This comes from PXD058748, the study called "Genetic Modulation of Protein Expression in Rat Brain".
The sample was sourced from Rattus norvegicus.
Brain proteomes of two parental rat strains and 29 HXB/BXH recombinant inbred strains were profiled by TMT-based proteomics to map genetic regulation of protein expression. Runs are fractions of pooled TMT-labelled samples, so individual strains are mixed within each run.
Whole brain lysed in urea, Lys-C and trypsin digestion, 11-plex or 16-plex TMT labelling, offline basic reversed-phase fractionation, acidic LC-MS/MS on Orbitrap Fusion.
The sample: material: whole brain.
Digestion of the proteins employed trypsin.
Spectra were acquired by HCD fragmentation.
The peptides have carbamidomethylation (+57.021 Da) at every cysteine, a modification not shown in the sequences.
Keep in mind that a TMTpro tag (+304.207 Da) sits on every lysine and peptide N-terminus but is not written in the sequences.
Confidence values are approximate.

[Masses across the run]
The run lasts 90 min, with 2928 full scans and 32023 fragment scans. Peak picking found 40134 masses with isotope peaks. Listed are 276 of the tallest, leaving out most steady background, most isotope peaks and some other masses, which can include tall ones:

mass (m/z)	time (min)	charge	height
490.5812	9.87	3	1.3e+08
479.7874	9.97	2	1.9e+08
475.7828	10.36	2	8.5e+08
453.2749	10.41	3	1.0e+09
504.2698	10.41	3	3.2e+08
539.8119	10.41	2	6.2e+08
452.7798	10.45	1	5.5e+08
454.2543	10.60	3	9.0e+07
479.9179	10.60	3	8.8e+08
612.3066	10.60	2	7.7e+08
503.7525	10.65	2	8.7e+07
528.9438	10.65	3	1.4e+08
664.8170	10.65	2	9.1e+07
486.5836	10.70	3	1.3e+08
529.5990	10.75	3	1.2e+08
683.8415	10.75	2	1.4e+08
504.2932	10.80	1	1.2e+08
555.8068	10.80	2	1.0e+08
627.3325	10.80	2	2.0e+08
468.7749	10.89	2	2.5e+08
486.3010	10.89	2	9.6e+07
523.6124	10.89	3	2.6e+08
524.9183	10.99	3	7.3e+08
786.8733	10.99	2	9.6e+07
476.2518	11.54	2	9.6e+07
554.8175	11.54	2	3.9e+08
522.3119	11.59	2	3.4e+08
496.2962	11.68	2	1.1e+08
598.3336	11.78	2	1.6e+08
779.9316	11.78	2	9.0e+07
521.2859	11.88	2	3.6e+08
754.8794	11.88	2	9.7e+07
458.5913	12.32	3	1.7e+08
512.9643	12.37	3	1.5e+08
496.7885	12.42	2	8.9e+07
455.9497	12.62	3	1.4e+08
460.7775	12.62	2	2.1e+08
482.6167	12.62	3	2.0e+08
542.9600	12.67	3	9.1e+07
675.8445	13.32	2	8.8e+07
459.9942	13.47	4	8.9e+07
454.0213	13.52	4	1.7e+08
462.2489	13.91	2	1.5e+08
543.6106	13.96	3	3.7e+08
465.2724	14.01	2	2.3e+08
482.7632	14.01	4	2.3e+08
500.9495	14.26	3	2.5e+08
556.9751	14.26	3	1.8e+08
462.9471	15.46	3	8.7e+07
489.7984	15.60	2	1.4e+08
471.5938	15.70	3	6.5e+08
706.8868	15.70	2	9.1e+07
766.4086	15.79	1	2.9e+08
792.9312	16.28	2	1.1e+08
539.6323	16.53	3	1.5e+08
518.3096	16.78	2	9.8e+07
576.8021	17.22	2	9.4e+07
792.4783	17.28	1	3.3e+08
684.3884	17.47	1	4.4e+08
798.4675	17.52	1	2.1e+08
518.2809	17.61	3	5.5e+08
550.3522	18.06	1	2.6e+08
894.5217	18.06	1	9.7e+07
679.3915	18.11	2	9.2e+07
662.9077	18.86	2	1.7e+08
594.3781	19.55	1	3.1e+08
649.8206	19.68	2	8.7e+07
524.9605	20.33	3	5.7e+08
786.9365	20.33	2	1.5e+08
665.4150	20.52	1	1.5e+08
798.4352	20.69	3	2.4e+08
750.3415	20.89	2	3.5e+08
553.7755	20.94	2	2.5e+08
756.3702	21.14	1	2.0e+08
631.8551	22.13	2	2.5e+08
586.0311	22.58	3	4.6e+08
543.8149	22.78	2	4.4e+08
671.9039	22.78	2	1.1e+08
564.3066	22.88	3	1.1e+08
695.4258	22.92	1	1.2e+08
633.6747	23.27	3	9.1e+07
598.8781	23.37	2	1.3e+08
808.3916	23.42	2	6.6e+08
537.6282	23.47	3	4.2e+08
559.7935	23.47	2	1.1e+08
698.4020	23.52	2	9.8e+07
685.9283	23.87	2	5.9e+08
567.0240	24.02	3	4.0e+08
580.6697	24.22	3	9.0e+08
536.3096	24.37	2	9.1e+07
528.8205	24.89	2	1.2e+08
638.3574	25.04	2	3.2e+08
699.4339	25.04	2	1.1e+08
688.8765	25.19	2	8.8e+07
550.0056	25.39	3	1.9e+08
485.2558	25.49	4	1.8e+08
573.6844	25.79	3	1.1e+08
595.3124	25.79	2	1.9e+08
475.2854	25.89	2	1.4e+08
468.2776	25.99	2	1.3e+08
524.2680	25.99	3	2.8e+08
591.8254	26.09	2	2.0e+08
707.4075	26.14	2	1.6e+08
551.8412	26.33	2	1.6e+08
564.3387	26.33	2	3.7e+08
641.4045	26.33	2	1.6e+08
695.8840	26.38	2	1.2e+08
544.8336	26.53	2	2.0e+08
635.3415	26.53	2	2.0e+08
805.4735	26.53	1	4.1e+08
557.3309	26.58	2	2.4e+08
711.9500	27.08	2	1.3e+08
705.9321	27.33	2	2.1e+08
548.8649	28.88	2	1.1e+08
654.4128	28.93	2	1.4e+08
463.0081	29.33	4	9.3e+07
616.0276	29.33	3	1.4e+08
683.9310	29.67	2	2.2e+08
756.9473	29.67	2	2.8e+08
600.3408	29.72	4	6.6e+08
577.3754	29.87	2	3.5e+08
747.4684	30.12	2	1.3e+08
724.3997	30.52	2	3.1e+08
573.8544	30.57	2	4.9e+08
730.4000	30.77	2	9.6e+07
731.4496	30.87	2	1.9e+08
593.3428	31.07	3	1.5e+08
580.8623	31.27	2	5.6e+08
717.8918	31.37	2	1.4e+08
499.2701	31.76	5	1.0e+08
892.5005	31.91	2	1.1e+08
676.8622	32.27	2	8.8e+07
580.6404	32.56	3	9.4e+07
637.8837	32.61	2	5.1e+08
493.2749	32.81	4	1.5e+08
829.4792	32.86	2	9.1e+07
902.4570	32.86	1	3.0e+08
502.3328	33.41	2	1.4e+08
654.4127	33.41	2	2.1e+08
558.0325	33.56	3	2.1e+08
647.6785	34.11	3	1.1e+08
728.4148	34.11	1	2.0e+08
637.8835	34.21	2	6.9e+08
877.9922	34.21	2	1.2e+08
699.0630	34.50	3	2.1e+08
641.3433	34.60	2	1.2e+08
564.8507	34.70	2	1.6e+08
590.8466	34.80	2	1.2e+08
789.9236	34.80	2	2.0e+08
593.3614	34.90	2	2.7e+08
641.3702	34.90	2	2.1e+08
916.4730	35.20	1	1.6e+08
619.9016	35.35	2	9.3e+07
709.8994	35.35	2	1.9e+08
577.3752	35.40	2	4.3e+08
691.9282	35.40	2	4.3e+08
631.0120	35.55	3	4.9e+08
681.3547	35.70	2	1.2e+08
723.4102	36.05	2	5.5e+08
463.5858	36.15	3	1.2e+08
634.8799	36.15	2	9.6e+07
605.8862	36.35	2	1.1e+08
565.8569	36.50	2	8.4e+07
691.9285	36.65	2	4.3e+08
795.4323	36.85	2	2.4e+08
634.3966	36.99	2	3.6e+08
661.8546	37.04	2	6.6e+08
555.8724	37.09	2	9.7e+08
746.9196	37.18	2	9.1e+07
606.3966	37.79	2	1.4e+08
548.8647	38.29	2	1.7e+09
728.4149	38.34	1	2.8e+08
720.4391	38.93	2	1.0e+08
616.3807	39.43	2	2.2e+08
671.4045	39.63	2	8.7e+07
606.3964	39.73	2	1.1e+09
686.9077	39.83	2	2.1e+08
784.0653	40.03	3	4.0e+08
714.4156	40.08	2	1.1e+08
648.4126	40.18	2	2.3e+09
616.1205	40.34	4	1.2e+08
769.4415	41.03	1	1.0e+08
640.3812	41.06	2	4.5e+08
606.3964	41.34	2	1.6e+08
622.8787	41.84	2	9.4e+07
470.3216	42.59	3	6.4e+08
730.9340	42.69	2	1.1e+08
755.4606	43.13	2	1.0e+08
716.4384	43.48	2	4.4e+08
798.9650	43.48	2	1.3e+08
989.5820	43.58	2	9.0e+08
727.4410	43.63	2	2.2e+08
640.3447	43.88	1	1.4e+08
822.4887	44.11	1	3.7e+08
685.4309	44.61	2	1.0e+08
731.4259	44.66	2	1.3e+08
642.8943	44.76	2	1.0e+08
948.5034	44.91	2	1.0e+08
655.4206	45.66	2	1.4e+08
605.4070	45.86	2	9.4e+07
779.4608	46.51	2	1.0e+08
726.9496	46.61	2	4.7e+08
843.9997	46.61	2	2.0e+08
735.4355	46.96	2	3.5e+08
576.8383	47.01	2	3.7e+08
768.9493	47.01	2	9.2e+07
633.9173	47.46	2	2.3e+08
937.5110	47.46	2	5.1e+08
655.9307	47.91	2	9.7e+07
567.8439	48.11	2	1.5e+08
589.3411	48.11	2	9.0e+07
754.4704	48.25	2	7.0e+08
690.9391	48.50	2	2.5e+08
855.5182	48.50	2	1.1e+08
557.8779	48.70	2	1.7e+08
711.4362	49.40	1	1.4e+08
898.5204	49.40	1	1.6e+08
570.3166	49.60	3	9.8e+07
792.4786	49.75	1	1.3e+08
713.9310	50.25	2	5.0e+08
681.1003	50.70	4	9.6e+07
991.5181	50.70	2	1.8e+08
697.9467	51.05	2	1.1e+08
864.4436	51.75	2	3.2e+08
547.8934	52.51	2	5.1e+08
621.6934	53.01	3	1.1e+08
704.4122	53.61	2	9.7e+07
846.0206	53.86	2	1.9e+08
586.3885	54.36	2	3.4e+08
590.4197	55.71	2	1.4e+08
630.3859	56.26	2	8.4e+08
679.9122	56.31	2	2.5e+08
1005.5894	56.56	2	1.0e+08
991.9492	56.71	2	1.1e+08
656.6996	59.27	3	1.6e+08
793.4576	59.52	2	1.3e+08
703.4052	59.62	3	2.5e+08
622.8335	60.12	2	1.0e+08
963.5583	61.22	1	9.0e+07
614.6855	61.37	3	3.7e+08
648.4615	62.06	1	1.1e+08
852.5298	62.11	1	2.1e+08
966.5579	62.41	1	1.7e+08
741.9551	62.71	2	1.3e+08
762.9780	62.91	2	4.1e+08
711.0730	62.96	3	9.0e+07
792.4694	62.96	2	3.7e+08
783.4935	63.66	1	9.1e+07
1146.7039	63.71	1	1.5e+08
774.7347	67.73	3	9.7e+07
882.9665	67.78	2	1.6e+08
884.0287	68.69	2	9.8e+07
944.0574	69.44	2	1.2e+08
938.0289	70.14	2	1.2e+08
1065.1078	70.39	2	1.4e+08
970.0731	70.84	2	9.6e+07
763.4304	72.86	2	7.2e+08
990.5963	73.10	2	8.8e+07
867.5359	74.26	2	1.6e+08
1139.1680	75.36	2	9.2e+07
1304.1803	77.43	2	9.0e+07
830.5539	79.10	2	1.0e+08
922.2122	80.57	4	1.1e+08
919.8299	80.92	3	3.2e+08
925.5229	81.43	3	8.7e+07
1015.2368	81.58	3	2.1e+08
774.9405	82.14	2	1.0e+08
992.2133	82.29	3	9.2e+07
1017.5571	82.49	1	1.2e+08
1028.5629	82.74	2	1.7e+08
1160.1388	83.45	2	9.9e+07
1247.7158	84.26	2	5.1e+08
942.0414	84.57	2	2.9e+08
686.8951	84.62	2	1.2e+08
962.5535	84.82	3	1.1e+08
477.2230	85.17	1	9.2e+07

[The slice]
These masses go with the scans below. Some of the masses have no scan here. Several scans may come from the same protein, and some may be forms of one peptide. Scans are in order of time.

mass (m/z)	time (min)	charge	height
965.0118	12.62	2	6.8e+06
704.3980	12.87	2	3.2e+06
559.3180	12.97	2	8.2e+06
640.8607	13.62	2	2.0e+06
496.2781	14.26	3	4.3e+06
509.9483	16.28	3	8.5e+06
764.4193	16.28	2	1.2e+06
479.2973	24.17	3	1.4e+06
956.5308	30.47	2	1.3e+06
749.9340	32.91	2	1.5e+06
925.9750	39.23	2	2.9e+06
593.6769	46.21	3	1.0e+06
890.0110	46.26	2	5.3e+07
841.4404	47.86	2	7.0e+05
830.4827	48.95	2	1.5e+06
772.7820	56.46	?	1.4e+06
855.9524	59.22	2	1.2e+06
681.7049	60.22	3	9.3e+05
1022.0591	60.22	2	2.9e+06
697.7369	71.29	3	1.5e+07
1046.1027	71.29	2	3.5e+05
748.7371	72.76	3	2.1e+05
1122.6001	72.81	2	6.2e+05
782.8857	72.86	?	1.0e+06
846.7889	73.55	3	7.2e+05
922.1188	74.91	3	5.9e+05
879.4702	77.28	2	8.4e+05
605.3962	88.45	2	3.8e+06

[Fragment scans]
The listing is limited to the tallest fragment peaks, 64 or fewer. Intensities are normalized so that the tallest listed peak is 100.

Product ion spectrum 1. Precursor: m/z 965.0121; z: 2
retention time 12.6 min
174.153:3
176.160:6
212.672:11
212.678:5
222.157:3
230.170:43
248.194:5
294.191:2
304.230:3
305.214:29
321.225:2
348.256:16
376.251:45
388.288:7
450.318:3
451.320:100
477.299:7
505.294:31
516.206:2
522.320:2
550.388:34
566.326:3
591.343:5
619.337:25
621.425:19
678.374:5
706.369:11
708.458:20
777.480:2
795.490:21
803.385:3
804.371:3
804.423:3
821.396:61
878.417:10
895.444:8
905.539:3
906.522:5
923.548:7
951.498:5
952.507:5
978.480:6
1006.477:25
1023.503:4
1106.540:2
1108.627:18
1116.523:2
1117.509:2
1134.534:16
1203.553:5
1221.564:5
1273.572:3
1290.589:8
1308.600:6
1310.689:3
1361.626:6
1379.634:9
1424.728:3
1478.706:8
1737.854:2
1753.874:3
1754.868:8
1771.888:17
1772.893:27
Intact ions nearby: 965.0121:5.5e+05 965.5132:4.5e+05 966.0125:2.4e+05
Likeliest peptide: AENSDGQQSSAVK 0.99
Source protein: MICOS complex subunit Mic25 (Chchd6, D4A7N1)
Assigned peaks:
451.320  y1
550.388  y2
621.425  y3
708.458  y4
795.490  y5
923.548  y6
1108.627  y8
1310.689  y10
1424.728  y11
376.251  b1
505.294  b2
619.337  b3
706.369  b4
821.396  b5
878.417  b6
1006.477  b7
1134.534  b8
1221.564  b9
1308.600  b10
1379.634  b11
1478.706  b12
777.480  y5-18
905.539  y6-18
906.522  y6-17
803.385  b5-18
804.371  b5-17
1116.523  b8-18
1117.509  b8-17
1203.553  b9-18
1290.589  b10-18
1361.626  b11-18
348.256  a1
477.299  a2
591.343  a3
678.374  a4
978.480  a7
1106.540  a8
305.214  tag ion

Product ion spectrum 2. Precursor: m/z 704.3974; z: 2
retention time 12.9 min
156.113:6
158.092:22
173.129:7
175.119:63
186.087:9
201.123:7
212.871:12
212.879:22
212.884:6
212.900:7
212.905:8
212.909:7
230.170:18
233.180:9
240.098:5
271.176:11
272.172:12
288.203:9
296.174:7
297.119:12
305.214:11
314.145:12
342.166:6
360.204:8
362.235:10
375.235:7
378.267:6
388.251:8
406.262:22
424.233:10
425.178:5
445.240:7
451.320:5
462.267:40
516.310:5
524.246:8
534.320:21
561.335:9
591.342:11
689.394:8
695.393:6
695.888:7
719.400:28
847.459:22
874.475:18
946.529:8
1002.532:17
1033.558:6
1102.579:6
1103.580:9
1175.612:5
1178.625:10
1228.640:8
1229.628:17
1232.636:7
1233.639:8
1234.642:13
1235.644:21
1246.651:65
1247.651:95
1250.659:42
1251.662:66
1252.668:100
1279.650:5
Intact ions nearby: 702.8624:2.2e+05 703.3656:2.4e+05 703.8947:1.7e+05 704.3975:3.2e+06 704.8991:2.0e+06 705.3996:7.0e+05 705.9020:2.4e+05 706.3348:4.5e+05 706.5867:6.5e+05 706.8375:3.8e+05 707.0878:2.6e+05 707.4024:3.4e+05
Likeliest peptide: TQGQQVSSLR 0.99
Source protein: Enhancer of mRNA-decapping protein 3 (Edc3, F1M7Z1)
Assigned peaks:
175.119  y1
288.203  y2
375.235  y3
462.267  y4
561.335  y5
689.394  y6
874.475  y8
1002.532  y9
406.262  b1
534.320  b2
591.342  b3
719.400  b4
847.459  b5
946.529  b6
1033.558  b7
158.092  y1-17
271.176  y2-17
445.240  y4-17
516.310  b2-18
1102.579  b8-18
378.267  a1
695.393  parent-18(2+)
695.888  parent-17(2+)
314.145  internal-QGQ
305.214  tag ion

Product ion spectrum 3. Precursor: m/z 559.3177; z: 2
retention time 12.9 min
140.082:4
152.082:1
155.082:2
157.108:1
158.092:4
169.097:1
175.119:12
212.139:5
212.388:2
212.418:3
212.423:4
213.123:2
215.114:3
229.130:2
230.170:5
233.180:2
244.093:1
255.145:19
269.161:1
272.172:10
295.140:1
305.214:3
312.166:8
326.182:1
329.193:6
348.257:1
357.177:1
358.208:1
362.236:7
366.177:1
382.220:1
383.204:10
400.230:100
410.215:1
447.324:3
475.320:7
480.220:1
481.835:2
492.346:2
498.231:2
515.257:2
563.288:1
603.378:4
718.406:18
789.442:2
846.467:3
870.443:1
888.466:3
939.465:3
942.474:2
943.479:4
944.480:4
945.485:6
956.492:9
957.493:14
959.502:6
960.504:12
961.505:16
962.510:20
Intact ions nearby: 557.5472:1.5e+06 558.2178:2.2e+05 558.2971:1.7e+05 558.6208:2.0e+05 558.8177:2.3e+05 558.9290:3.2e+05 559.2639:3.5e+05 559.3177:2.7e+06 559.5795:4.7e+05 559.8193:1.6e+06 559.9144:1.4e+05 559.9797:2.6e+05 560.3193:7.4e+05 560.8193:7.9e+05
Likeliest peptide: GLQDAGPR 0.99
Source protein: Neuronal pentraxin receptor (Nptxr, O35764)
Assigned peaks:
175.119  y1
272.172  y2
329.193  y3
400.230  y4
515.257  y5
362.236  b1
475.320  b2
603.378  b3
718.406  b4
789.442  b5
846.467  b6
157.108  y1-18
158.092  y1-17
255.145  y2-17
312.166  y3-17
382.220  y4-18
383.204  y4-17
498.231  y5-17
447.324  a2
155.082  internal-GP
244.093  internal-QD
357.177  internal-LQD
305.214  tag ion

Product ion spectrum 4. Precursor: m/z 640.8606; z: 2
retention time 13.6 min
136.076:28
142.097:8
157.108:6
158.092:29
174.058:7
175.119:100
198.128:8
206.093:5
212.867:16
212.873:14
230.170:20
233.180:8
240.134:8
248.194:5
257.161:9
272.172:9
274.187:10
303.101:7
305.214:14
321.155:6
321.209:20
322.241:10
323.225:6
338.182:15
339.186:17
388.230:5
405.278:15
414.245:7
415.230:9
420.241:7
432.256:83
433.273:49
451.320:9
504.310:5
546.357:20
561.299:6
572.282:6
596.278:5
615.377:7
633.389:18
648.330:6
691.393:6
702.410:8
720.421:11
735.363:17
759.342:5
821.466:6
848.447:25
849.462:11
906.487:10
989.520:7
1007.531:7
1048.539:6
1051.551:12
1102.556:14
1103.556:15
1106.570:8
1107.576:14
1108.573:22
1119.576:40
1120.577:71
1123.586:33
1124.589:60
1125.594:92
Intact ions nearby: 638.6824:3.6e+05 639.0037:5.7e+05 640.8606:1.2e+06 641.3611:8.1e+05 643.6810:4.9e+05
Likeliest peptide: QLSSEGTVR 0.99
Source protein: E3 ubiquitin-protein ligase makorin-2 (Mkrn2, Q5XI23)
Assigned peaks:
175.119  y1
274.187  y2
432.256  y4
561.299  y5
648.330  y6
735.363  y7
848.447  y8
433.273  b1
546.357  b2
633.389  b3
720.421  b4
849.462  b5
906.487  b6
1007.531  b7
157.108  y1-18
158.092  y1-17
257.161  y2-17
414.245  y4-18
415.230  y4-17
615.377  b3-18
702.410  b4-18
989.520  b7-18
405.278  a1
821.466  a5
305.214  tag ion

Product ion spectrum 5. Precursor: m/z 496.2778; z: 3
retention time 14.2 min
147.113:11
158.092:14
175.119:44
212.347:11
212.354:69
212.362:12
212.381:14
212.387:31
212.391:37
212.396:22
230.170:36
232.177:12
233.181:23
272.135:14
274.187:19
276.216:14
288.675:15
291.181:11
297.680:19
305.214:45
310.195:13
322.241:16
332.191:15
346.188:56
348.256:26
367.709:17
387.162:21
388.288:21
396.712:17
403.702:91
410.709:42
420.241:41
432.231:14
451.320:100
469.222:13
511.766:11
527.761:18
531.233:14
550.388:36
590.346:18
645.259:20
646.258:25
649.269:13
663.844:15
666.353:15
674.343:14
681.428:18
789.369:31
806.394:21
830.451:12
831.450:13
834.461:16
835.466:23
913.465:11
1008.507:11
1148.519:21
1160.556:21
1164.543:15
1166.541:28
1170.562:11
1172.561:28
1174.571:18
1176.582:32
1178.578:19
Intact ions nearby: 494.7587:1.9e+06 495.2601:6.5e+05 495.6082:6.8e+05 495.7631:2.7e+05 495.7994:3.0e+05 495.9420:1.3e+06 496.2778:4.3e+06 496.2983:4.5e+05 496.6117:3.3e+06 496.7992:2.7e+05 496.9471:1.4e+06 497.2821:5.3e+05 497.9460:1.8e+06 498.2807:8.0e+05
Likeliest peptide: DRDDMVK 0.99
Source protein: Plasma membrane calcium-transporting ATPase 3 (Atp2b3, Q64568)
Assigned peaks:
451.320  y1
550.388  y2
681.428  y3
420.241  b1
288.675  b2(2+)
346.188  b3(2+)
806.394  b4
403.702  b4(2+)
469.222  b5(2+)
674.343  b3-17
789.369  b4-17
387.162  internal-RDD
305.214  tag ion

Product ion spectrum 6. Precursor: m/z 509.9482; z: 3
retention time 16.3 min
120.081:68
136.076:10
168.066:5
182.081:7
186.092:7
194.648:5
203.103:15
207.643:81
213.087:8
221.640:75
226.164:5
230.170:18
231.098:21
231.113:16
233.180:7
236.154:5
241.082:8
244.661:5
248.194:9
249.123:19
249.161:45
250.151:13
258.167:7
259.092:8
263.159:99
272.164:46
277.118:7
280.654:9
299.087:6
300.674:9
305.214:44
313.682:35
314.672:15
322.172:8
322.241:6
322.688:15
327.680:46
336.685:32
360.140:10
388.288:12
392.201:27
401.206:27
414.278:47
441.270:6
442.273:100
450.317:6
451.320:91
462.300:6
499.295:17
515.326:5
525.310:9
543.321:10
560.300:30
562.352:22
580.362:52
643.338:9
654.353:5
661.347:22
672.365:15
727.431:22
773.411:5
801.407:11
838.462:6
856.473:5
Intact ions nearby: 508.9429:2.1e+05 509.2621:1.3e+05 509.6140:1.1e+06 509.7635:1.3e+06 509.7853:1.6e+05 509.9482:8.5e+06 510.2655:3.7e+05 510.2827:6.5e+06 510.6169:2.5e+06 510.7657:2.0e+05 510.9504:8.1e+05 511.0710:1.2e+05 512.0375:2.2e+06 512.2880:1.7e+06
Likeliest peptide: HTEEFEK 0.99
Source protein: RB1-inducible coiled-coil protein 1 (Rb1cc1, D3ZHK4)
Assigned peaks:
451.320  y1
226.164  y1(2+)
580.362  y2
727.431  y3
856.473  y4
442.273  b1
221.640  b1(2+)
543.321  b2
272.164  b2(2+)
672.365  b3
336.685  b3(2+)
801.407  b4
401.206  b4(2+)
562.352  y2-18
838.462  y4-18
525.310  b2-18
263.159  b2-18(2+)
654.353  b3-18
327.680  b3-18(2+)
392.201  b4-18(2+)
414.278  a1
515.326  a2
773.411  a4
203.103  internal-TE-28
213.087  internal-TE-18
231.098  internal-TE
241.082  internal-EE-18
249.123  internal-EF-28
259.092  internal-EE
277.118  internal-EF
360.140  internal-TEE
120.081  imm. F
305.214  tag ion

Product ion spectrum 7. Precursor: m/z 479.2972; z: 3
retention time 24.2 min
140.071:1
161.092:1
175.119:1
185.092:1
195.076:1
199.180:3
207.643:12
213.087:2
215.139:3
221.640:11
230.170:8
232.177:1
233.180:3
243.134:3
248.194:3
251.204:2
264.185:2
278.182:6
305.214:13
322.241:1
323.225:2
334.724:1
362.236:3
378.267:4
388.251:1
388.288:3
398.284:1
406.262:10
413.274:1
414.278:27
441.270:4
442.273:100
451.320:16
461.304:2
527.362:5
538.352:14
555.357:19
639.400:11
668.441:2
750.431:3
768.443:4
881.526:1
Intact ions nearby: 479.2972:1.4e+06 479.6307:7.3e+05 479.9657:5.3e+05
Likeliest peptide: HILETSK 0.99
Source protein: Exportin-4 (Xpo4, A0ABK0LER7)
Assigned peaks:
451.320  y1
538.352  y2
639.400  y3
768.443  y4
881.526  y5
441.270  y5(2+)
442.273  b1
221.640  b1(2+)
555.357  b2
278.182  b2(2+)
668.441  b3
334.724  b3(2+)
750.431  y4-18
414.278  a1
527.362  a2
215.139  internal-LE-28
243.134  internal-LE
305.214  tag ion

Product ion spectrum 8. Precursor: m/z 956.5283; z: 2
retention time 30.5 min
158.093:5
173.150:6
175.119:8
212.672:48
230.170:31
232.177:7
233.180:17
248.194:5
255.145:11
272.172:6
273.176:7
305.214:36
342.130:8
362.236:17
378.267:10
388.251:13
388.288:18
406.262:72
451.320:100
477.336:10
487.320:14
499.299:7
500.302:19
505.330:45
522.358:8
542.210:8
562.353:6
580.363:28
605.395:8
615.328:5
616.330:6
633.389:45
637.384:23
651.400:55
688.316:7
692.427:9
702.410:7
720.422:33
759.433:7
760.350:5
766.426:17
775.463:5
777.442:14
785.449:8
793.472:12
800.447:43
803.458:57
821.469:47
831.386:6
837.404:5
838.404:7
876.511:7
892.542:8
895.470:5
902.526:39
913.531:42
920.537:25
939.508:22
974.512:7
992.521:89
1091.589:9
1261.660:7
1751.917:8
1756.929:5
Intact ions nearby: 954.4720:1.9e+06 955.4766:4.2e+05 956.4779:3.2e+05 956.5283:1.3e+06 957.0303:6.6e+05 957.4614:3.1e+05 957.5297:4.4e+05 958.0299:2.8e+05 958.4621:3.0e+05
Likeliest peptide: TVQSTVPEDAEK 0.99
Source protein: Dedicator of cytokinesis 11 (Dock11, A0A0G2JV16)
Assigned peaks:
451.320  y1
580.363  y2
651.400  y3
766.426  y4
895.470  y5
992.521  y6
1091.589  y7
406.262  b1
505.330  b2
633.389  b3
720.422  b4
821.469  b5
920.537  b6
1261.660  b9
562.353  y2-18
974.512  y6-18
487.320  b2-18
702.410  b4-18
803.458  b5-18
902.526  b6-18
378.267  a1
477.336  a2
605.395  a3
692.427  a4
793.472  a5
892.542  a6
342.130  internal-PED
542.210  internal-PEDAE
305.214  tag ion

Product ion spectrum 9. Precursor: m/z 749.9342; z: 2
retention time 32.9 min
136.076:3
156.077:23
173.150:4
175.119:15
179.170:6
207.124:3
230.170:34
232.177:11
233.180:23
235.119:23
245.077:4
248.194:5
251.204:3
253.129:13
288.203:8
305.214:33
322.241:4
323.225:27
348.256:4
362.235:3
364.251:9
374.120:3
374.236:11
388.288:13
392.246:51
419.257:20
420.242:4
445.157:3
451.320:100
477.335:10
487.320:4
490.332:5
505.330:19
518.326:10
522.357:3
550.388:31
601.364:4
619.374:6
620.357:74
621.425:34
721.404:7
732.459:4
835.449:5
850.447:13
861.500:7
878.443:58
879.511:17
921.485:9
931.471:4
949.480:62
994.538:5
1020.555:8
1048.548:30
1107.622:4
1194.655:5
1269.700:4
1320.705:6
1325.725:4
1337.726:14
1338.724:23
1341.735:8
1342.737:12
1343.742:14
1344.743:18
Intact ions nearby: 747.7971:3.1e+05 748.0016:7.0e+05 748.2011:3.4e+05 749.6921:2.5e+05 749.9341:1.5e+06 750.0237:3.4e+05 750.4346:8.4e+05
Likeliest peptide: SLDEEAVK 0.99
Source protein: Alpha-2-macroglobulin (A2m, P06238)
Assigned peaks:
451.320  y1
550.388  y2
621.425  y3
879.511  y5
994.538  y6
1107.622  y7
392.246  b1
505.330  b2
620.357  b3
878.443  b5
949.480  b6
1048.548  b7
732.459  y4-18
861.500  y5-18
487.320  b2-18
931.471  b6-18
364.251  a1
477.335  a2
850.447  a5
921.485  a6
1020.555  a7
245.077  internal-DE
374.120  internal-DEE
445.157  internal-DEEA
305.214  tag ion

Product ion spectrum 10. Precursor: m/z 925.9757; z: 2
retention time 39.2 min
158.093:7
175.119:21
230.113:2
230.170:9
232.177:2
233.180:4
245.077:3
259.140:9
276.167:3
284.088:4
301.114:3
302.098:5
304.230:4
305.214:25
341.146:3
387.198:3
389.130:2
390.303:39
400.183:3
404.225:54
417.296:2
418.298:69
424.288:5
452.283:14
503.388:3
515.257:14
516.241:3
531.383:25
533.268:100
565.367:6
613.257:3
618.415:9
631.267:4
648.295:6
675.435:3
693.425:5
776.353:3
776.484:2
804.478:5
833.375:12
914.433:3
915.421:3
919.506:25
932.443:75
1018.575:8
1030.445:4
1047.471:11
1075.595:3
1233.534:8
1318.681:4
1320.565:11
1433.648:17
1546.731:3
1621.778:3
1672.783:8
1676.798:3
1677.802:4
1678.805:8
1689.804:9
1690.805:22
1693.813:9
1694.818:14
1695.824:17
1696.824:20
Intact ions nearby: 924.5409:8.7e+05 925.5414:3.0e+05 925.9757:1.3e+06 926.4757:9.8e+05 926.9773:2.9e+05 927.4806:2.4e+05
Likeliest peptide: LLSGEDVGQDEGATR 0.99
Source protein: Spectrin beta chain (LOC314251, A6HCB4)
Assigned peaks:
175.119  y1
276.167  y2
404.225  y4
533.268  y5
648.295  y6
776.353  y7
833.375  y8
932.443  y9
1047.471  y10
1233.534  y12
1320.565  y13
1433.648  y14
418.298  b1
531.383  b2
618.415  b3
675.435  b4
804.478  b5
919.506  b6
1018.575  b7
1075.595  b8
1318.681  b10
158.093  y1-17
259.140  y2-17
387.198  y4-17
515.257  y5-18
516.241  y5-17
631.267  y6-17
914.433  y9-18
915.421  y9-17
1030.445  y10-17
390.303  a1
503.388  a2
776.484  a5
230.113  internal-GAT
245.077  internal-ED
284.088  internal-GED-18
301.114  internal-GQD
302.098  internal-GED
389.130  internal-SGED
400.183  internal-DVGQ
305.214  tag ion

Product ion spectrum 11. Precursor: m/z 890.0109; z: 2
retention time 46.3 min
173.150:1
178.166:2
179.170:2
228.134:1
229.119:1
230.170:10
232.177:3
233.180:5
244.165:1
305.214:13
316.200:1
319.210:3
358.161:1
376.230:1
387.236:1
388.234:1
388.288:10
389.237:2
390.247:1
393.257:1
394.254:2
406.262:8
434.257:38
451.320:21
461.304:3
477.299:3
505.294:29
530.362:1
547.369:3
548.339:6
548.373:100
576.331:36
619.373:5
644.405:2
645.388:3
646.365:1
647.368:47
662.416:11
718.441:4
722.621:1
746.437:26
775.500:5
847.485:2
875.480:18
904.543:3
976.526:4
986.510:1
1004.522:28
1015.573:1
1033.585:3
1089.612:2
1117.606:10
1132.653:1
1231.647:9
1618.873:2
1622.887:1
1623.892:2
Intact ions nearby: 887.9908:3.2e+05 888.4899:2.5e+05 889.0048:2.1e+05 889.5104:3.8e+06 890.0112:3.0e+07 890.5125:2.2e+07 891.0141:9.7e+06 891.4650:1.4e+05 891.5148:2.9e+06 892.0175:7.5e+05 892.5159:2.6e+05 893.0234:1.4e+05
Likeliest peptide: EAAAVEELNPK 0.99
Source protein: Nucleosome assembly protein 1-like 4 (Nap1l4, Q5U2Z3)
Assigned peaks:
451.320  y1
548.373  y2
662.416  y3
775.500  y4
904.543  y5
1033.585  y6
1132.653  y7
434.257  b1
505.294  b2
576.331  b3
647.368  b4
746.437  b5
875.480  b6
1004.522  b7
1117.606  b8
1231.647  b9
530.362  y2-18
644.405  y3-18
645.388  y3-17
1015.573  y6-18
986.510  b7-18
406.262  a1
477.299  a2
548.339  a3
619.373  a4
718.441  a5
847.485  a6
976.526  a7
1089.612  a8
228.134  internal-LN
229.119  internal-VE
358.161  internal-VEE
305.214  tag ion

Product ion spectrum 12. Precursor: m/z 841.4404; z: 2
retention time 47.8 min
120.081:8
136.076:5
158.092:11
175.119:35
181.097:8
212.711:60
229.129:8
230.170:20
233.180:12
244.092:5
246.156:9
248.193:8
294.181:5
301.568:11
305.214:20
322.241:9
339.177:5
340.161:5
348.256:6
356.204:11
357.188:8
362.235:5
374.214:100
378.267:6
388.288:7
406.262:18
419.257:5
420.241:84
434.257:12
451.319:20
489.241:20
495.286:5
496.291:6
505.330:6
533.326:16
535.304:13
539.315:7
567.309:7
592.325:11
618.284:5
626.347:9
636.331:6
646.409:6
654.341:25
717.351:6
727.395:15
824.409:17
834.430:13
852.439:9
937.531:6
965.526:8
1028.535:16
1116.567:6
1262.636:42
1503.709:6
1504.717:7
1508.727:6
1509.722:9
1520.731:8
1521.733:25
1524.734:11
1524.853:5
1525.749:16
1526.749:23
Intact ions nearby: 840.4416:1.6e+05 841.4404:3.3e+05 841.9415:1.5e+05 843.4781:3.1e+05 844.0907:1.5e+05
Likeliest peptide: DFSPTIVEDQAR 0.99
Source protein: RNA uridylyltransferase (Tut7, A0A8I6GE00)
Assigned peaks:
175.119  y1
246.156  y2
374.214  y3
489.241  y4
618.284  y5
717.351  y6
1028.535  y9
1262.636  y11
420.241  b1
567.309  b2
654.341  b3
852.439  b5
965.526  b6
158.092  y1-17
229.129  y2-17
356.204  y3-18
357.188  y3-17
636.331  b3-18
834.430  b5-18
539.315  a2
626.347  a3
937.531  a6
244.092  internal-DQ
120.081  imm. F
305.214  tag ion

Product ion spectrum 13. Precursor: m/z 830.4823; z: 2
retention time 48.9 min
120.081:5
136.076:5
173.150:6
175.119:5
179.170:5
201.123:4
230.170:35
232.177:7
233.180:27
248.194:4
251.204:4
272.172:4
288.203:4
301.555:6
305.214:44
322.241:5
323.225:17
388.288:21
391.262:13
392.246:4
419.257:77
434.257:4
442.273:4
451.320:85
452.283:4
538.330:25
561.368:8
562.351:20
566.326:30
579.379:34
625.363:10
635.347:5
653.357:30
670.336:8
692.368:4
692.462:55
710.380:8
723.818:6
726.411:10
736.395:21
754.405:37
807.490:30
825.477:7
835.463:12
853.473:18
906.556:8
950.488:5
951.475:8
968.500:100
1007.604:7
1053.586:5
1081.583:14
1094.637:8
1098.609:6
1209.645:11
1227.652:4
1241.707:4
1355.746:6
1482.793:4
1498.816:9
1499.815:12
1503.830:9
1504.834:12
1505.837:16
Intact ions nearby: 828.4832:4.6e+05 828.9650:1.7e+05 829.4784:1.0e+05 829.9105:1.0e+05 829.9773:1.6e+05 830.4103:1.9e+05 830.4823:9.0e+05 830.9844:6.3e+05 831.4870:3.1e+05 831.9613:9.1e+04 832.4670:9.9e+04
Likeliest peptide: NFSTVDIQK 0.99
Source protein: DNA mismatch repair protein Msh2 (Msh2, P54275)
Assigned peaks:
451.320  y1
579.379  y2
692.462  y3
807.490  y4
906.556  y5
1007.604  y6
1094.637  y7
1241.707  y8
419.257  b1
566.326  b2
653.357  b3
754.405  b4
853.473  b5
968.500  b6
1081.583  b7
1209.645  b8
561.368  y2-18
562.351  y2-17
635.347  b3-18
736.395  b4-18
835.463  b5-18
950.488  b6-18
951.475  b6-17
391.262  a1
538.330  a2
625.363  a3
726.411  a4
825.477  a5
1053.586  a7
201.123  internal-TV
120.081  imm. F
305.214  tag ion

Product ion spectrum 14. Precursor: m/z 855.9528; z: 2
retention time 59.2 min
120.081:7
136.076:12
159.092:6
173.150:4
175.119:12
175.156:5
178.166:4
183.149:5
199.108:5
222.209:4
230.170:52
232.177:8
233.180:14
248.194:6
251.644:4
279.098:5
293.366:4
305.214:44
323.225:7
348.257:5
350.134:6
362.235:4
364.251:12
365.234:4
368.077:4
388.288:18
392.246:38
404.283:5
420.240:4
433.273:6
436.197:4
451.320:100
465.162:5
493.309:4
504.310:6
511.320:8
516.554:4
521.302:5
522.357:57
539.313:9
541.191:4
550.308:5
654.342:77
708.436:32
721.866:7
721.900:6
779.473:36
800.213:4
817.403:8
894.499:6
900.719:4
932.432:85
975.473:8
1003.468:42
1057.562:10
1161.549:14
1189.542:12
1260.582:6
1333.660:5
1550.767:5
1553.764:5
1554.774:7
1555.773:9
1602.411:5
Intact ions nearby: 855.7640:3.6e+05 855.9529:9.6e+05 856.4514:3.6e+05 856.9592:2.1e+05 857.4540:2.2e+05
Likeliest peptide: SFDYDAWAK 0.99
Source protein: RNA polymerase II-associated protein 3 (Rpap3, Q68FQ7)
Assigned peaks:
451.320  y1
522.357  y2
708.436  y3
779.473  y4
894.499  y5
1057.562  y6
392.246  b1
539.313  b2
654.342  b3
817.403  b4
932.432  b5
1003.468  b6
1189.542  b7
1260.582  b8
521.302  b2-18
364.251  a1
511.320  a2
975.473  a6
1161.549  a7
279.098  internal-DY
350.134  internal-YDA
465.162  internal-DYDA
541.191  internal-FDYD
120.081  imm. F
136.076  imm. Y
159.092  imm. W
305.214  tag ion

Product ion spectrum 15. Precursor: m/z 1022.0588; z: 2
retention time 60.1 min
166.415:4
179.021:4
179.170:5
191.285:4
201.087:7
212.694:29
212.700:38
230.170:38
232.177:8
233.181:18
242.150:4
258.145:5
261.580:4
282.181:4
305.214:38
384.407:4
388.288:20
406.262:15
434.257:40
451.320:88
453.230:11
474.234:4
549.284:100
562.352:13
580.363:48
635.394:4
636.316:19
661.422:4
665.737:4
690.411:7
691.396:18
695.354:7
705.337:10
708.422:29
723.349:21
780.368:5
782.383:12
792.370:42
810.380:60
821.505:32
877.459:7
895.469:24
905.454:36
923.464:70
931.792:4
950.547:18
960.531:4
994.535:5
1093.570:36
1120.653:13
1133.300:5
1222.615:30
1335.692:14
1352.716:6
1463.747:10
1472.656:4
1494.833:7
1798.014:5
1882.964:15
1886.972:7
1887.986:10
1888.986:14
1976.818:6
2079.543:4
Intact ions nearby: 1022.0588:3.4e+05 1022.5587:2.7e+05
Likeliest peptide: EDSSSLVAELQEK 0.99
Source protein: RB1-inducible coiled-coil protein 1 (Rb1cc1, D3ZHK4)
Assigned peaks:
451.320  y1
580.363  y2
708.422  y3
821.505  y4
950.547  y5
1120.653  y7
1494.833  y11
434.257  b1
549.284  b2
636.316  b3
723.349  b4
810.380  b5
923.464  b6
1093.570  b8
1222.615  b9
1335.692  b10
1463.747  b11
562.352  y2-18
690.411  y3-18
691.396  y3-17
705.337  b4-18
792.370  b5-18
905.454  b6-18
406.262  a1
695.354  a4
782.383  a5
895.469  a6
201.087  internal-AE
242.150  internal-LQ
305.214  tag ion

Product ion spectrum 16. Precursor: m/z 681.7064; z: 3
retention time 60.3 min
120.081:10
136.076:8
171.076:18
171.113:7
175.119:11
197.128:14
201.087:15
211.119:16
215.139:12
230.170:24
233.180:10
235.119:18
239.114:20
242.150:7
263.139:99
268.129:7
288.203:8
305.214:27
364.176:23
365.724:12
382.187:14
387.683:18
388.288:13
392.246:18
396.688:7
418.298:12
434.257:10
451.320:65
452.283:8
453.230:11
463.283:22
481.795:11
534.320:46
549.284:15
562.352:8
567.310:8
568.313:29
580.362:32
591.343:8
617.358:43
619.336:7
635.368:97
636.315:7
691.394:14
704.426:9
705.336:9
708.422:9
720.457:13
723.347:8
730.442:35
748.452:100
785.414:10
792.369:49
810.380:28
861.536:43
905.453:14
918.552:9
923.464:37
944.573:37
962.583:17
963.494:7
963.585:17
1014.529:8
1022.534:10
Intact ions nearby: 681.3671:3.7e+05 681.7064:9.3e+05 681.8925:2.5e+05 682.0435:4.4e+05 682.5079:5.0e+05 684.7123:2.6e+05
The same neutral mass as scan 15, in a different charge state and at about the same time. Recurring here: scan 15's b2, b3, b4, b5, b6, y1, y2 and y3.
Likeliest peptide: EDSSSLVAELQEK 0.99
Source protein: RB1-inducible coiled-coil protein 1 (Rb1cc1, D3ZHK4)
Assigned peaks:
451.320  y1
580.362  y2
708.422  y3
434.257  b1
549.284  b2
636.315  b3
723.347  b4
810.380  b5
923.464  b6
1022.534  b7
562.352  y2-18
691.394  y3-17
705.336  b4-18
792.369  b5-18
905.453  b6-18
305.214  tag ion

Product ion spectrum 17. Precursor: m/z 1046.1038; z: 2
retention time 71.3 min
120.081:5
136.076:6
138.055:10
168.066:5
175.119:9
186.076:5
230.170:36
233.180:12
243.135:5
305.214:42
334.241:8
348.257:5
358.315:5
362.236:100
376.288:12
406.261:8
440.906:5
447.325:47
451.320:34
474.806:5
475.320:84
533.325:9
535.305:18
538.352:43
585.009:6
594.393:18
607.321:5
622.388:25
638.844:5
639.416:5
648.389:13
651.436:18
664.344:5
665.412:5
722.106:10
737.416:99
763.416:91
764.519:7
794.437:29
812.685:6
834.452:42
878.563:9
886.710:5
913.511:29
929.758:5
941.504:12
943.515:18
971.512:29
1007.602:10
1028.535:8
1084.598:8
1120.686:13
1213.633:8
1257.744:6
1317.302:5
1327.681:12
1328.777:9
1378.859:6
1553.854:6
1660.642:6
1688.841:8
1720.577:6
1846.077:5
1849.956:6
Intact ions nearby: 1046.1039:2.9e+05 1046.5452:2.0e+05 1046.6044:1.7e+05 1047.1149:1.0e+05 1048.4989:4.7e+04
Likeliest peptide: TELDAHLENLLSK 0.99
Source protein: Endophilin-B1 (Sh3glb1, Q6AYE2)
Assigned peaks:
451.320  y1
538.352  y2
651.436  y3
764.519  y4
878.563  y5
1007.602  y6
1120.686  y7
1257.744  y8
1328.777  y9
406.261  b1
535.305  b2
648.389  b3
763.416  b4
834.452  b5
971.512  b6
1084.598  b7
1213.633  b8
607.321  b8(2+)
1327.681  b9
664.344  b9(2+)
1553.854  b11
943.515  a6
305.214  tag ion

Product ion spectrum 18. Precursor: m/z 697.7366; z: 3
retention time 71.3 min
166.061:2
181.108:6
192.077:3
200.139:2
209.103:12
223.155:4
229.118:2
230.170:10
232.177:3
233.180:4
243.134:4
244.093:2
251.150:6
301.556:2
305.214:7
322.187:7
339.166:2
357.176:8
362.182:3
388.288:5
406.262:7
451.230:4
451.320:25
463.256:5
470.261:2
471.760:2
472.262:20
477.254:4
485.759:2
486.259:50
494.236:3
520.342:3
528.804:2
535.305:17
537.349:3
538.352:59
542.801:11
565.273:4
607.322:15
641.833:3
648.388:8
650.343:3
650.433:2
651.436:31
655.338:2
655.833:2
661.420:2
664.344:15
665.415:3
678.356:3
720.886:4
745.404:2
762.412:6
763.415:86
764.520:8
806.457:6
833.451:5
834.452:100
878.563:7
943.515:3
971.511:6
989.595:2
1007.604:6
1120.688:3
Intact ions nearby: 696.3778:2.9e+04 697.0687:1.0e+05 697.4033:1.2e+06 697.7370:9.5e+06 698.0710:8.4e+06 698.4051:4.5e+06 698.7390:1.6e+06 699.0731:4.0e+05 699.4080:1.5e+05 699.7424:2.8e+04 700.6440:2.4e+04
Same neutral mass as scan 17, in a different charge state and at about the same time. Shared peaks include scan 17's b9(2+), y1, y2, y3, y4, y5, y6 and y7.
Likeliest peptide: TELDAHLENLLSK 0.99
Source protein: Endophilin-B1 (Sh3glb1, Q6AYE2)
Assigned peaks:
451.320  y1
538.352  y2
651.436  y3
764.520  y4
878.563  y5
1007.604  y6
1120.688  y7
406.262  b1
535.305  b2
648.388  b3
763.415  b4
834.452  b5
971.511  b6
486.259  b6(2+)
542.801  b7(2+)
607.322  b8(2+)
664.344  b9(2+)
720.886  b10(2+)
520.342  y2-18
989.595  y6-18
745.404  b4-18
477.254  b6-18(2+)
655.338  b9-18(2+)
655.833  b9-17(2+)
806.457  a5
943.515  a6
181.108  internal-AH-28
209.103  internal-AH
223.155  internal-HL-28
229.118  internal-LD
243.134  internal-EL
244.093  internal-EN
251.150  internal-HL
322.187  internal-AHL
339.166  internal-LEN-18
357.176  internal-LEN
451.230  internal-AHLE
470.261  internal-LENL
494.236  internal-HLEN
305.214  tag ion

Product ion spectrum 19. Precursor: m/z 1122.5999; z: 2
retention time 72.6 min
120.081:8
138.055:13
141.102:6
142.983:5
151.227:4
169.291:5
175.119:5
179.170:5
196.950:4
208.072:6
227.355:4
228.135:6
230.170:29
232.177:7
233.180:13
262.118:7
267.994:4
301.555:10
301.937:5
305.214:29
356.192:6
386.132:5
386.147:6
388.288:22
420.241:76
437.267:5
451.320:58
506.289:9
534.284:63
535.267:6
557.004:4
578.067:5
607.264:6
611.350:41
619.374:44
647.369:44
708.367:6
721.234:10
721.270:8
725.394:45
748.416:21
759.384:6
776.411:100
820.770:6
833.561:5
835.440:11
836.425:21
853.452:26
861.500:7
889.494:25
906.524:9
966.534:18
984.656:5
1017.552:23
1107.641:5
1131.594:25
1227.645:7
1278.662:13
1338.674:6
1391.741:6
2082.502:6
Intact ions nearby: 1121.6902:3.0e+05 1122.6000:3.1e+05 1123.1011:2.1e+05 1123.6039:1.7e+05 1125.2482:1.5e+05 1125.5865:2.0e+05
Likeliest peptide: DNLELQNFLQNCK 0.99
Source protein: Spectrin beta chain (LOC314251, A6HCB4)
Assigned peaks:
451.320  y1
611.350  y2
725.394  y3
853.452  y4
966.534  y5
1227.645  y7
420.241  b1
534.284  b2
647.369  b3
776.411  b4
889.494  b5
1017.552  b6
1131.594  b7
1278.662  b8
1391.741  b9
708.367  y3-17
835.440  y4-18
836.425  y4-17
1338.674  y8-17
759.384  b4-17
506.289  a2
619.374  a3
748.416  a4
861.500  a5
228.135  internal-NL
262.118  internal-NF
356.192  internal-LQN
120.081  imm. F
305.214  tag ion

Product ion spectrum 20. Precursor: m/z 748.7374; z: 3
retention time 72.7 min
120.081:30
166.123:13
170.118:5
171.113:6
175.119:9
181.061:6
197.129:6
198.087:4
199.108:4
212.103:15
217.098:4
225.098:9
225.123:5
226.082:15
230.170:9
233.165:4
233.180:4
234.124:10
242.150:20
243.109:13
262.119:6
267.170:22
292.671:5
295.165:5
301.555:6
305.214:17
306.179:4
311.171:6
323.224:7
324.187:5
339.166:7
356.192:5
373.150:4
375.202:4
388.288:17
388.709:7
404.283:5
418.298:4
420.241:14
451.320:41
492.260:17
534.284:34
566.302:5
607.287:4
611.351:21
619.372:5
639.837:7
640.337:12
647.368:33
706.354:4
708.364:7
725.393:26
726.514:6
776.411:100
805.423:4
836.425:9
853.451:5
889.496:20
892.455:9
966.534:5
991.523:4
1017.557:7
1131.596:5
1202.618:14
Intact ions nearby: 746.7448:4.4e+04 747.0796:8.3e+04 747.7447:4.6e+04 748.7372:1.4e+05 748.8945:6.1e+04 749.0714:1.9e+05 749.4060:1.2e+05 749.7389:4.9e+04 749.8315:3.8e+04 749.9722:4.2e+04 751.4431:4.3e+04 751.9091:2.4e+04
Same neutral mass as scan 19, in a different charge state and at about the same time. The peaks in common include that scan's b5, b6, b7, y1, y2, y3, y4 and y5.
Likeliest peptide: DNLELQNFLQNCK 0.99
Source protein: Spectrin beta chain (LOC314251, A6HCB4)
Assigned peaks:
451.320  y1
611.351  y2
306.179  y2(2+)
725.393  y3
853.451  y4
966.534  y5
420.241  b1
534.284  b2
647.368  b3
776.411  b4
889.496  b5
1017.557  b6
1131.596  b7
708.364  y3-17
836.425  y4-17
619.372  a3
234.124  internal-NF-28
242.150  internal-LQ
243.109  internal-QN
262.119  internal-NF
356.192  internal-LQN
375.202  internal-NFL
120.081  imm. F
305.214  tag ion

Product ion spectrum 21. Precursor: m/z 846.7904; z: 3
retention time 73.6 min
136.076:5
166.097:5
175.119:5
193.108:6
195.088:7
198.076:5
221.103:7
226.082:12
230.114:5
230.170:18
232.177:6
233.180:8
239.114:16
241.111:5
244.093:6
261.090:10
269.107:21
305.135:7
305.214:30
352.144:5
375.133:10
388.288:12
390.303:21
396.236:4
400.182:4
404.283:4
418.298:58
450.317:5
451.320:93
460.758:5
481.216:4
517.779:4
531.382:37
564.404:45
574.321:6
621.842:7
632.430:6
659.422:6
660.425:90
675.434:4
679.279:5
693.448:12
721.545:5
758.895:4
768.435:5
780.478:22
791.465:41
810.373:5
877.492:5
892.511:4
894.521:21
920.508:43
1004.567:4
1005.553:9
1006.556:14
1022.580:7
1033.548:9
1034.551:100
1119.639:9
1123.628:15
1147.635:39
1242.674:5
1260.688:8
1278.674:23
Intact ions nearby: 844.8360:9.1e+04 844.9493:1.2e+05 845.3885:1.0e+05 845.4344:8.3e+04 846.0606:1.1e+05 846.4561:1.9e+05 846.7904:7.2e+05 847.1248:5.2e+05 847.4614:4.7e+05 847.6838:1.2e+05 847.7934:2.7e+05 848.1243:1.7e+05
Likeliest peptide: LLEMENIMHTQNSEIK 0.99
Source protein: RB1-inducible coiled-coil protein 1 (Rb1cc1, D3ZHK4)
Assigned peaks:
451.320  y1
564.404  y2
693.448  y3
780.478  y4
894.521  y5
1022.580  y6
1123.628  y7
1260.688  y8
418.298  b1
531.382  b2
660.425  b3
791.465  b4
920.508  b5
1034.551  b6
1147.635  b7
1278.674  b8
758.895  b10(2+)
675.434  y3-18
877.492  y5-17
1004.567  y6-18
1005.553  y6-17
1242.674  y8-18
621.842  y8-18(2+)
390.303  a1
632.430  a3
892.511  a5
1006.556  a6
1119.639  a7
221.103  internal-HT-18
226.082  internal-EN-18
230.114  internal-TQ
239.114  internal-HT
241.111  internal-MH-28
244.093  internal-EN
261.090  internal-EM
269.107  internal-MH
375.133  internal-MEN
481.216  internal-HTQN
305.214  tag ion

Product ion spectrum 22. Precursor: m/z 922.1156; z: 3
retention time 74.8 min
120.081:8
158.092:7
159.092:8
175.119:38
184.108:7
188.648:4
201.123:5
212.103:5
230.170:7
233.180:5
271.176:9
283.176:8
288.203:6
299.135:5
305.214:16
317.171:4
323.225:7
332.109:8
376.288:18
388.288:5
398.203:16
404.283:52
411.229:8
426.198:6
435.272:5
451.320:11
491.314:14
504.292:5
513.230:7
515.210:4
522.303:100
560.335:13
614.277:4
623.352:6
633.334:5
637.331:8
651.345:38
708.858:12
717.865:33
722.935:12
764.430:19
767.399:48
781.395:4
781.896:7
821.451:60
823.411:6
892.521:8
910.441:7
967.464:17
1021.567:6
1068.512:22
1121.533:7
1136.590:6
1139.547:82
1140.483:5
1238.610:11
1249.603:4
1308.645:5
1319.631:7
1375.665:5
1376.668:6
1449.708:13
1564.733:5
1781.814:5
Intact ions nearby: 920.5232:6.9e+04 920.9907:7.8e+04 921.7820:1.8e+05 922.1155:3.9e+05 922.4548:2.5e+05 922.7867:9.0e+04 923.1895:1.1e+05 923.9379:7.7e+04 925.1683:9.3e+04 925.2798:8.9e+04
Likeliest peptide: VSCLGVTDDGM[Oxidation]AVATGSWDSFLR 0.99
Source protein: Guanine nucleotide-binding protein subunit beta-4 (Gnb4, O35353)
Assigned peaks:
175.119  y1
288.203  y2
435.272  y3
522.303  y4
637.331  y5
823.411  y6
910.441  y7
967.464  y8
1068.512  y9
1139.547  y10
1238.610  y11
404.283  b1
491.314  b2
651.345  b3
764.430  b4
821.451  b5
1021.567  b7
1136.590  b8
1308.645  b10
158.092  y1-17
271.176  y2-17
504.292  y4-18
1121.533  y10-18
1449.708  y14-64
1564.733  y15-64
633.334  b3-18
376.288  a1
623.352  a3
201.123  internal-VT
332.109  internal-TDD
120.081  imm. F
159.092  imm. W
305.214  tag ion

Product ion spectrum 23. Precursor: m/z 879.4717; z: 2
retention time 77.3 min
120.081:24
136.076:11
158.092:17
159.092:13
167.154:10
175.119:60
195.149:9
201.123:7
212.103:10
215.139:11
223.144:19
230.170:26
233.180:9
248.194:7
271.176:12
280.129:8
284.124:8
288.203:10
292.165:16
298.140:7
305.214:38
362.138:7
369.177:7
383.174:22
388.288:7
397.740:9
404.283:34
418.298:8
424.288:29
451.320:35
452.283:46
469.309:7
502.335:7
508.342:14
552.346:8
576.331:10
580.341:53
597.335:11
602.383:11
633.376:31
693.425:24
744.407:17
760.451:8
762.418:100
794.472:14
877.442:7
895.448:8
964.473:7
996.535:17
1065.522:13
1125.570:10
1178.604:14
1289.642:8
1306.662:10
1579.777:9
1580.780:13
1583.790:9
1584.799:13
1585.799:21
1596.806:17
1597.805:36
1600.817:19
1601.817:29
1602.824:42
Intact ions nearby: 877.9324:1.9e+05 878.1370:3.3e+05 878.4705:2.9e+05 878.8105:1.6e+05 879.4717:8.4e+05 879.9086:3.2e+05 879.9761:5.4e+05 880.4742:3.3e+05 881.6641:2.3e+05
Likeliest peptide: FQLTSDEMTLLR 0.99
Source protein: Conserved oligomeric Golgi complex subunit 6 (Cog6, Q68FP9)
Assigned peaks:
175.119  y1
288.203  y2
502.335  y4
633.376  y5
762.418  y6
877.442  y7
964.473  y8
1065.522  y9
1178.604  y10
1306.662  y11
452.283  b1
580.341  b2
693.425  b3
794.472  b4
996.535  b6
1125.570  b7
158.092  y1-17
271.176  y2-17
744.407  y6-18
1289.642  y11-17
424.288  a1
552.346  a2
215.139  internal-LT
362.138  internal-EMT
120.081  imm. F
305.214  tag ion

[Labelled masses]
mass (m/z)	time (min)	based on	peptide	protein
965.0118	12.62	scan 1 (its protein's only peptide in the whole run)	AENSDGQQSSAVK	Chchd6 (rests on one peptide)
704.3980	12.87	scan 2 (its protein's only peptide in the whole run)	TQGQQVSSLR	Edc3 (rests on one peptide)
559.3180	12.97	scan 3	GLQDAGPR	Nptxr
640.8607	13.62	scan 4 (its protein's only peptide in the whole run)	QLSSEGTVR	Mkrn2 (rests on one peptide)
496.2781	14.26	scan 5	DRDDMVK	Atp2b3
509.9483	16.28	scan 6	HTEEFEK	Rb1cc1
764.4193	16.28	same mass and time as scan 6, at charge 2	HTEEFEK	Rb1cc1
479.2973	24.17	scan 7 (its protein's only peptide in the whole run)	HILETSK	Xpo4 (rests on one peptide)
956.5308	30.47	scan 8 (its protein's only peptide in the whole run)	TVQSTVPEDAEK	Dock11 (rests on one peptide)
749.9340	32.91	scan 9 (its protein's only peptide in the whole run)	SLDEEAVK	A2m (rests on one peptide)
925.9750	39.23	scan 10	LLSGEDVGQDEGATR	Spectrin beta chain (A6HCB4)
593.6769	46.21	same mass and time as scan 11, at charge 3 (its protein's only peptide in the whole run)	EAAAVEELNPK	Nap1l4 (rests on one peptide)
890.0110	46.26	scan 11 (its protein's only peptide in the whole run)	EAAAVEELNPK	Nap1l4 (rests on one peptide)
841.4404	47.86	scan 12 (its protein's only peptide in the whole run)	DFSPTIVEDQAR	Tut7 (rests on one peptide)
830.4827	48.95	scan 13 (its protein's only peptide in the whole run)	NFSTVDIQK	Msh2 (rests on one peptide)
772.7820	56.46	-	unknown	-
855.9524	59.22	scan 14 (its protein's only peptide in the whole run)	SFDYDAWAK	Rpap3 (rests on one peptide)
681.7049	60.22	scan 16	EDSSSLVAELQEK	Rb1cc1
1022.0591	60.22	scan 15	EDSSSLVAELQEK	Rb1cc1
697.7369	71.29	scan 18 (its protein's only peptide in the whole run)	TELDAHLENLLSK	Sh3glb1 (rests on one peptide)
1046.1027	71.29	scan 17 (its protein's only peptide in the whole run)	TELDAHLENLLSK	Sh3glb1 (rests on one peptide)
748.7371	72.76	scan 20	DNLELQNFLQNCK	Spectrin beta chain (A6HCB4)
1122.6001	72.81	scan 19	DNLELQNFLQNCK	Spectrin beta chain (A6HCB4)
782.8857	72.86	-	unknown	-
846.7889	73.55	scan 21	LLEMENIMHTQNSEIK	Rb1cc1
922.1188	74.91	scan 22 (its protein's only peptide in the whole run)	VSCLGVTDDGM[Oxidation]AVATGSWDSFLR	Gnb4 (rests on one peptide)
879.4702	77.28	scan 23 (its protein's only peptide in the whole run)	FQLTSDEMTLLR	Cog6 (rests on one peptide)
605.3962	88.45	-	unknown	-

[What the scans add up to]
- Scans 6, 15, 16 and 21: 3 peptides of RB1-inducible coiled-coil protein 1 (Rb1cc1, D3ZHK4). These scans cover residues 933-948, 995-1001 and 1278-1290 of its 1588 residues.
- Scans 10, 19 and 20: 2 peptides of Spectrin beta chain (LOC314251, A6HCB4). These scans cover residues 765-779 and 1272-1284 of its 2347 residues.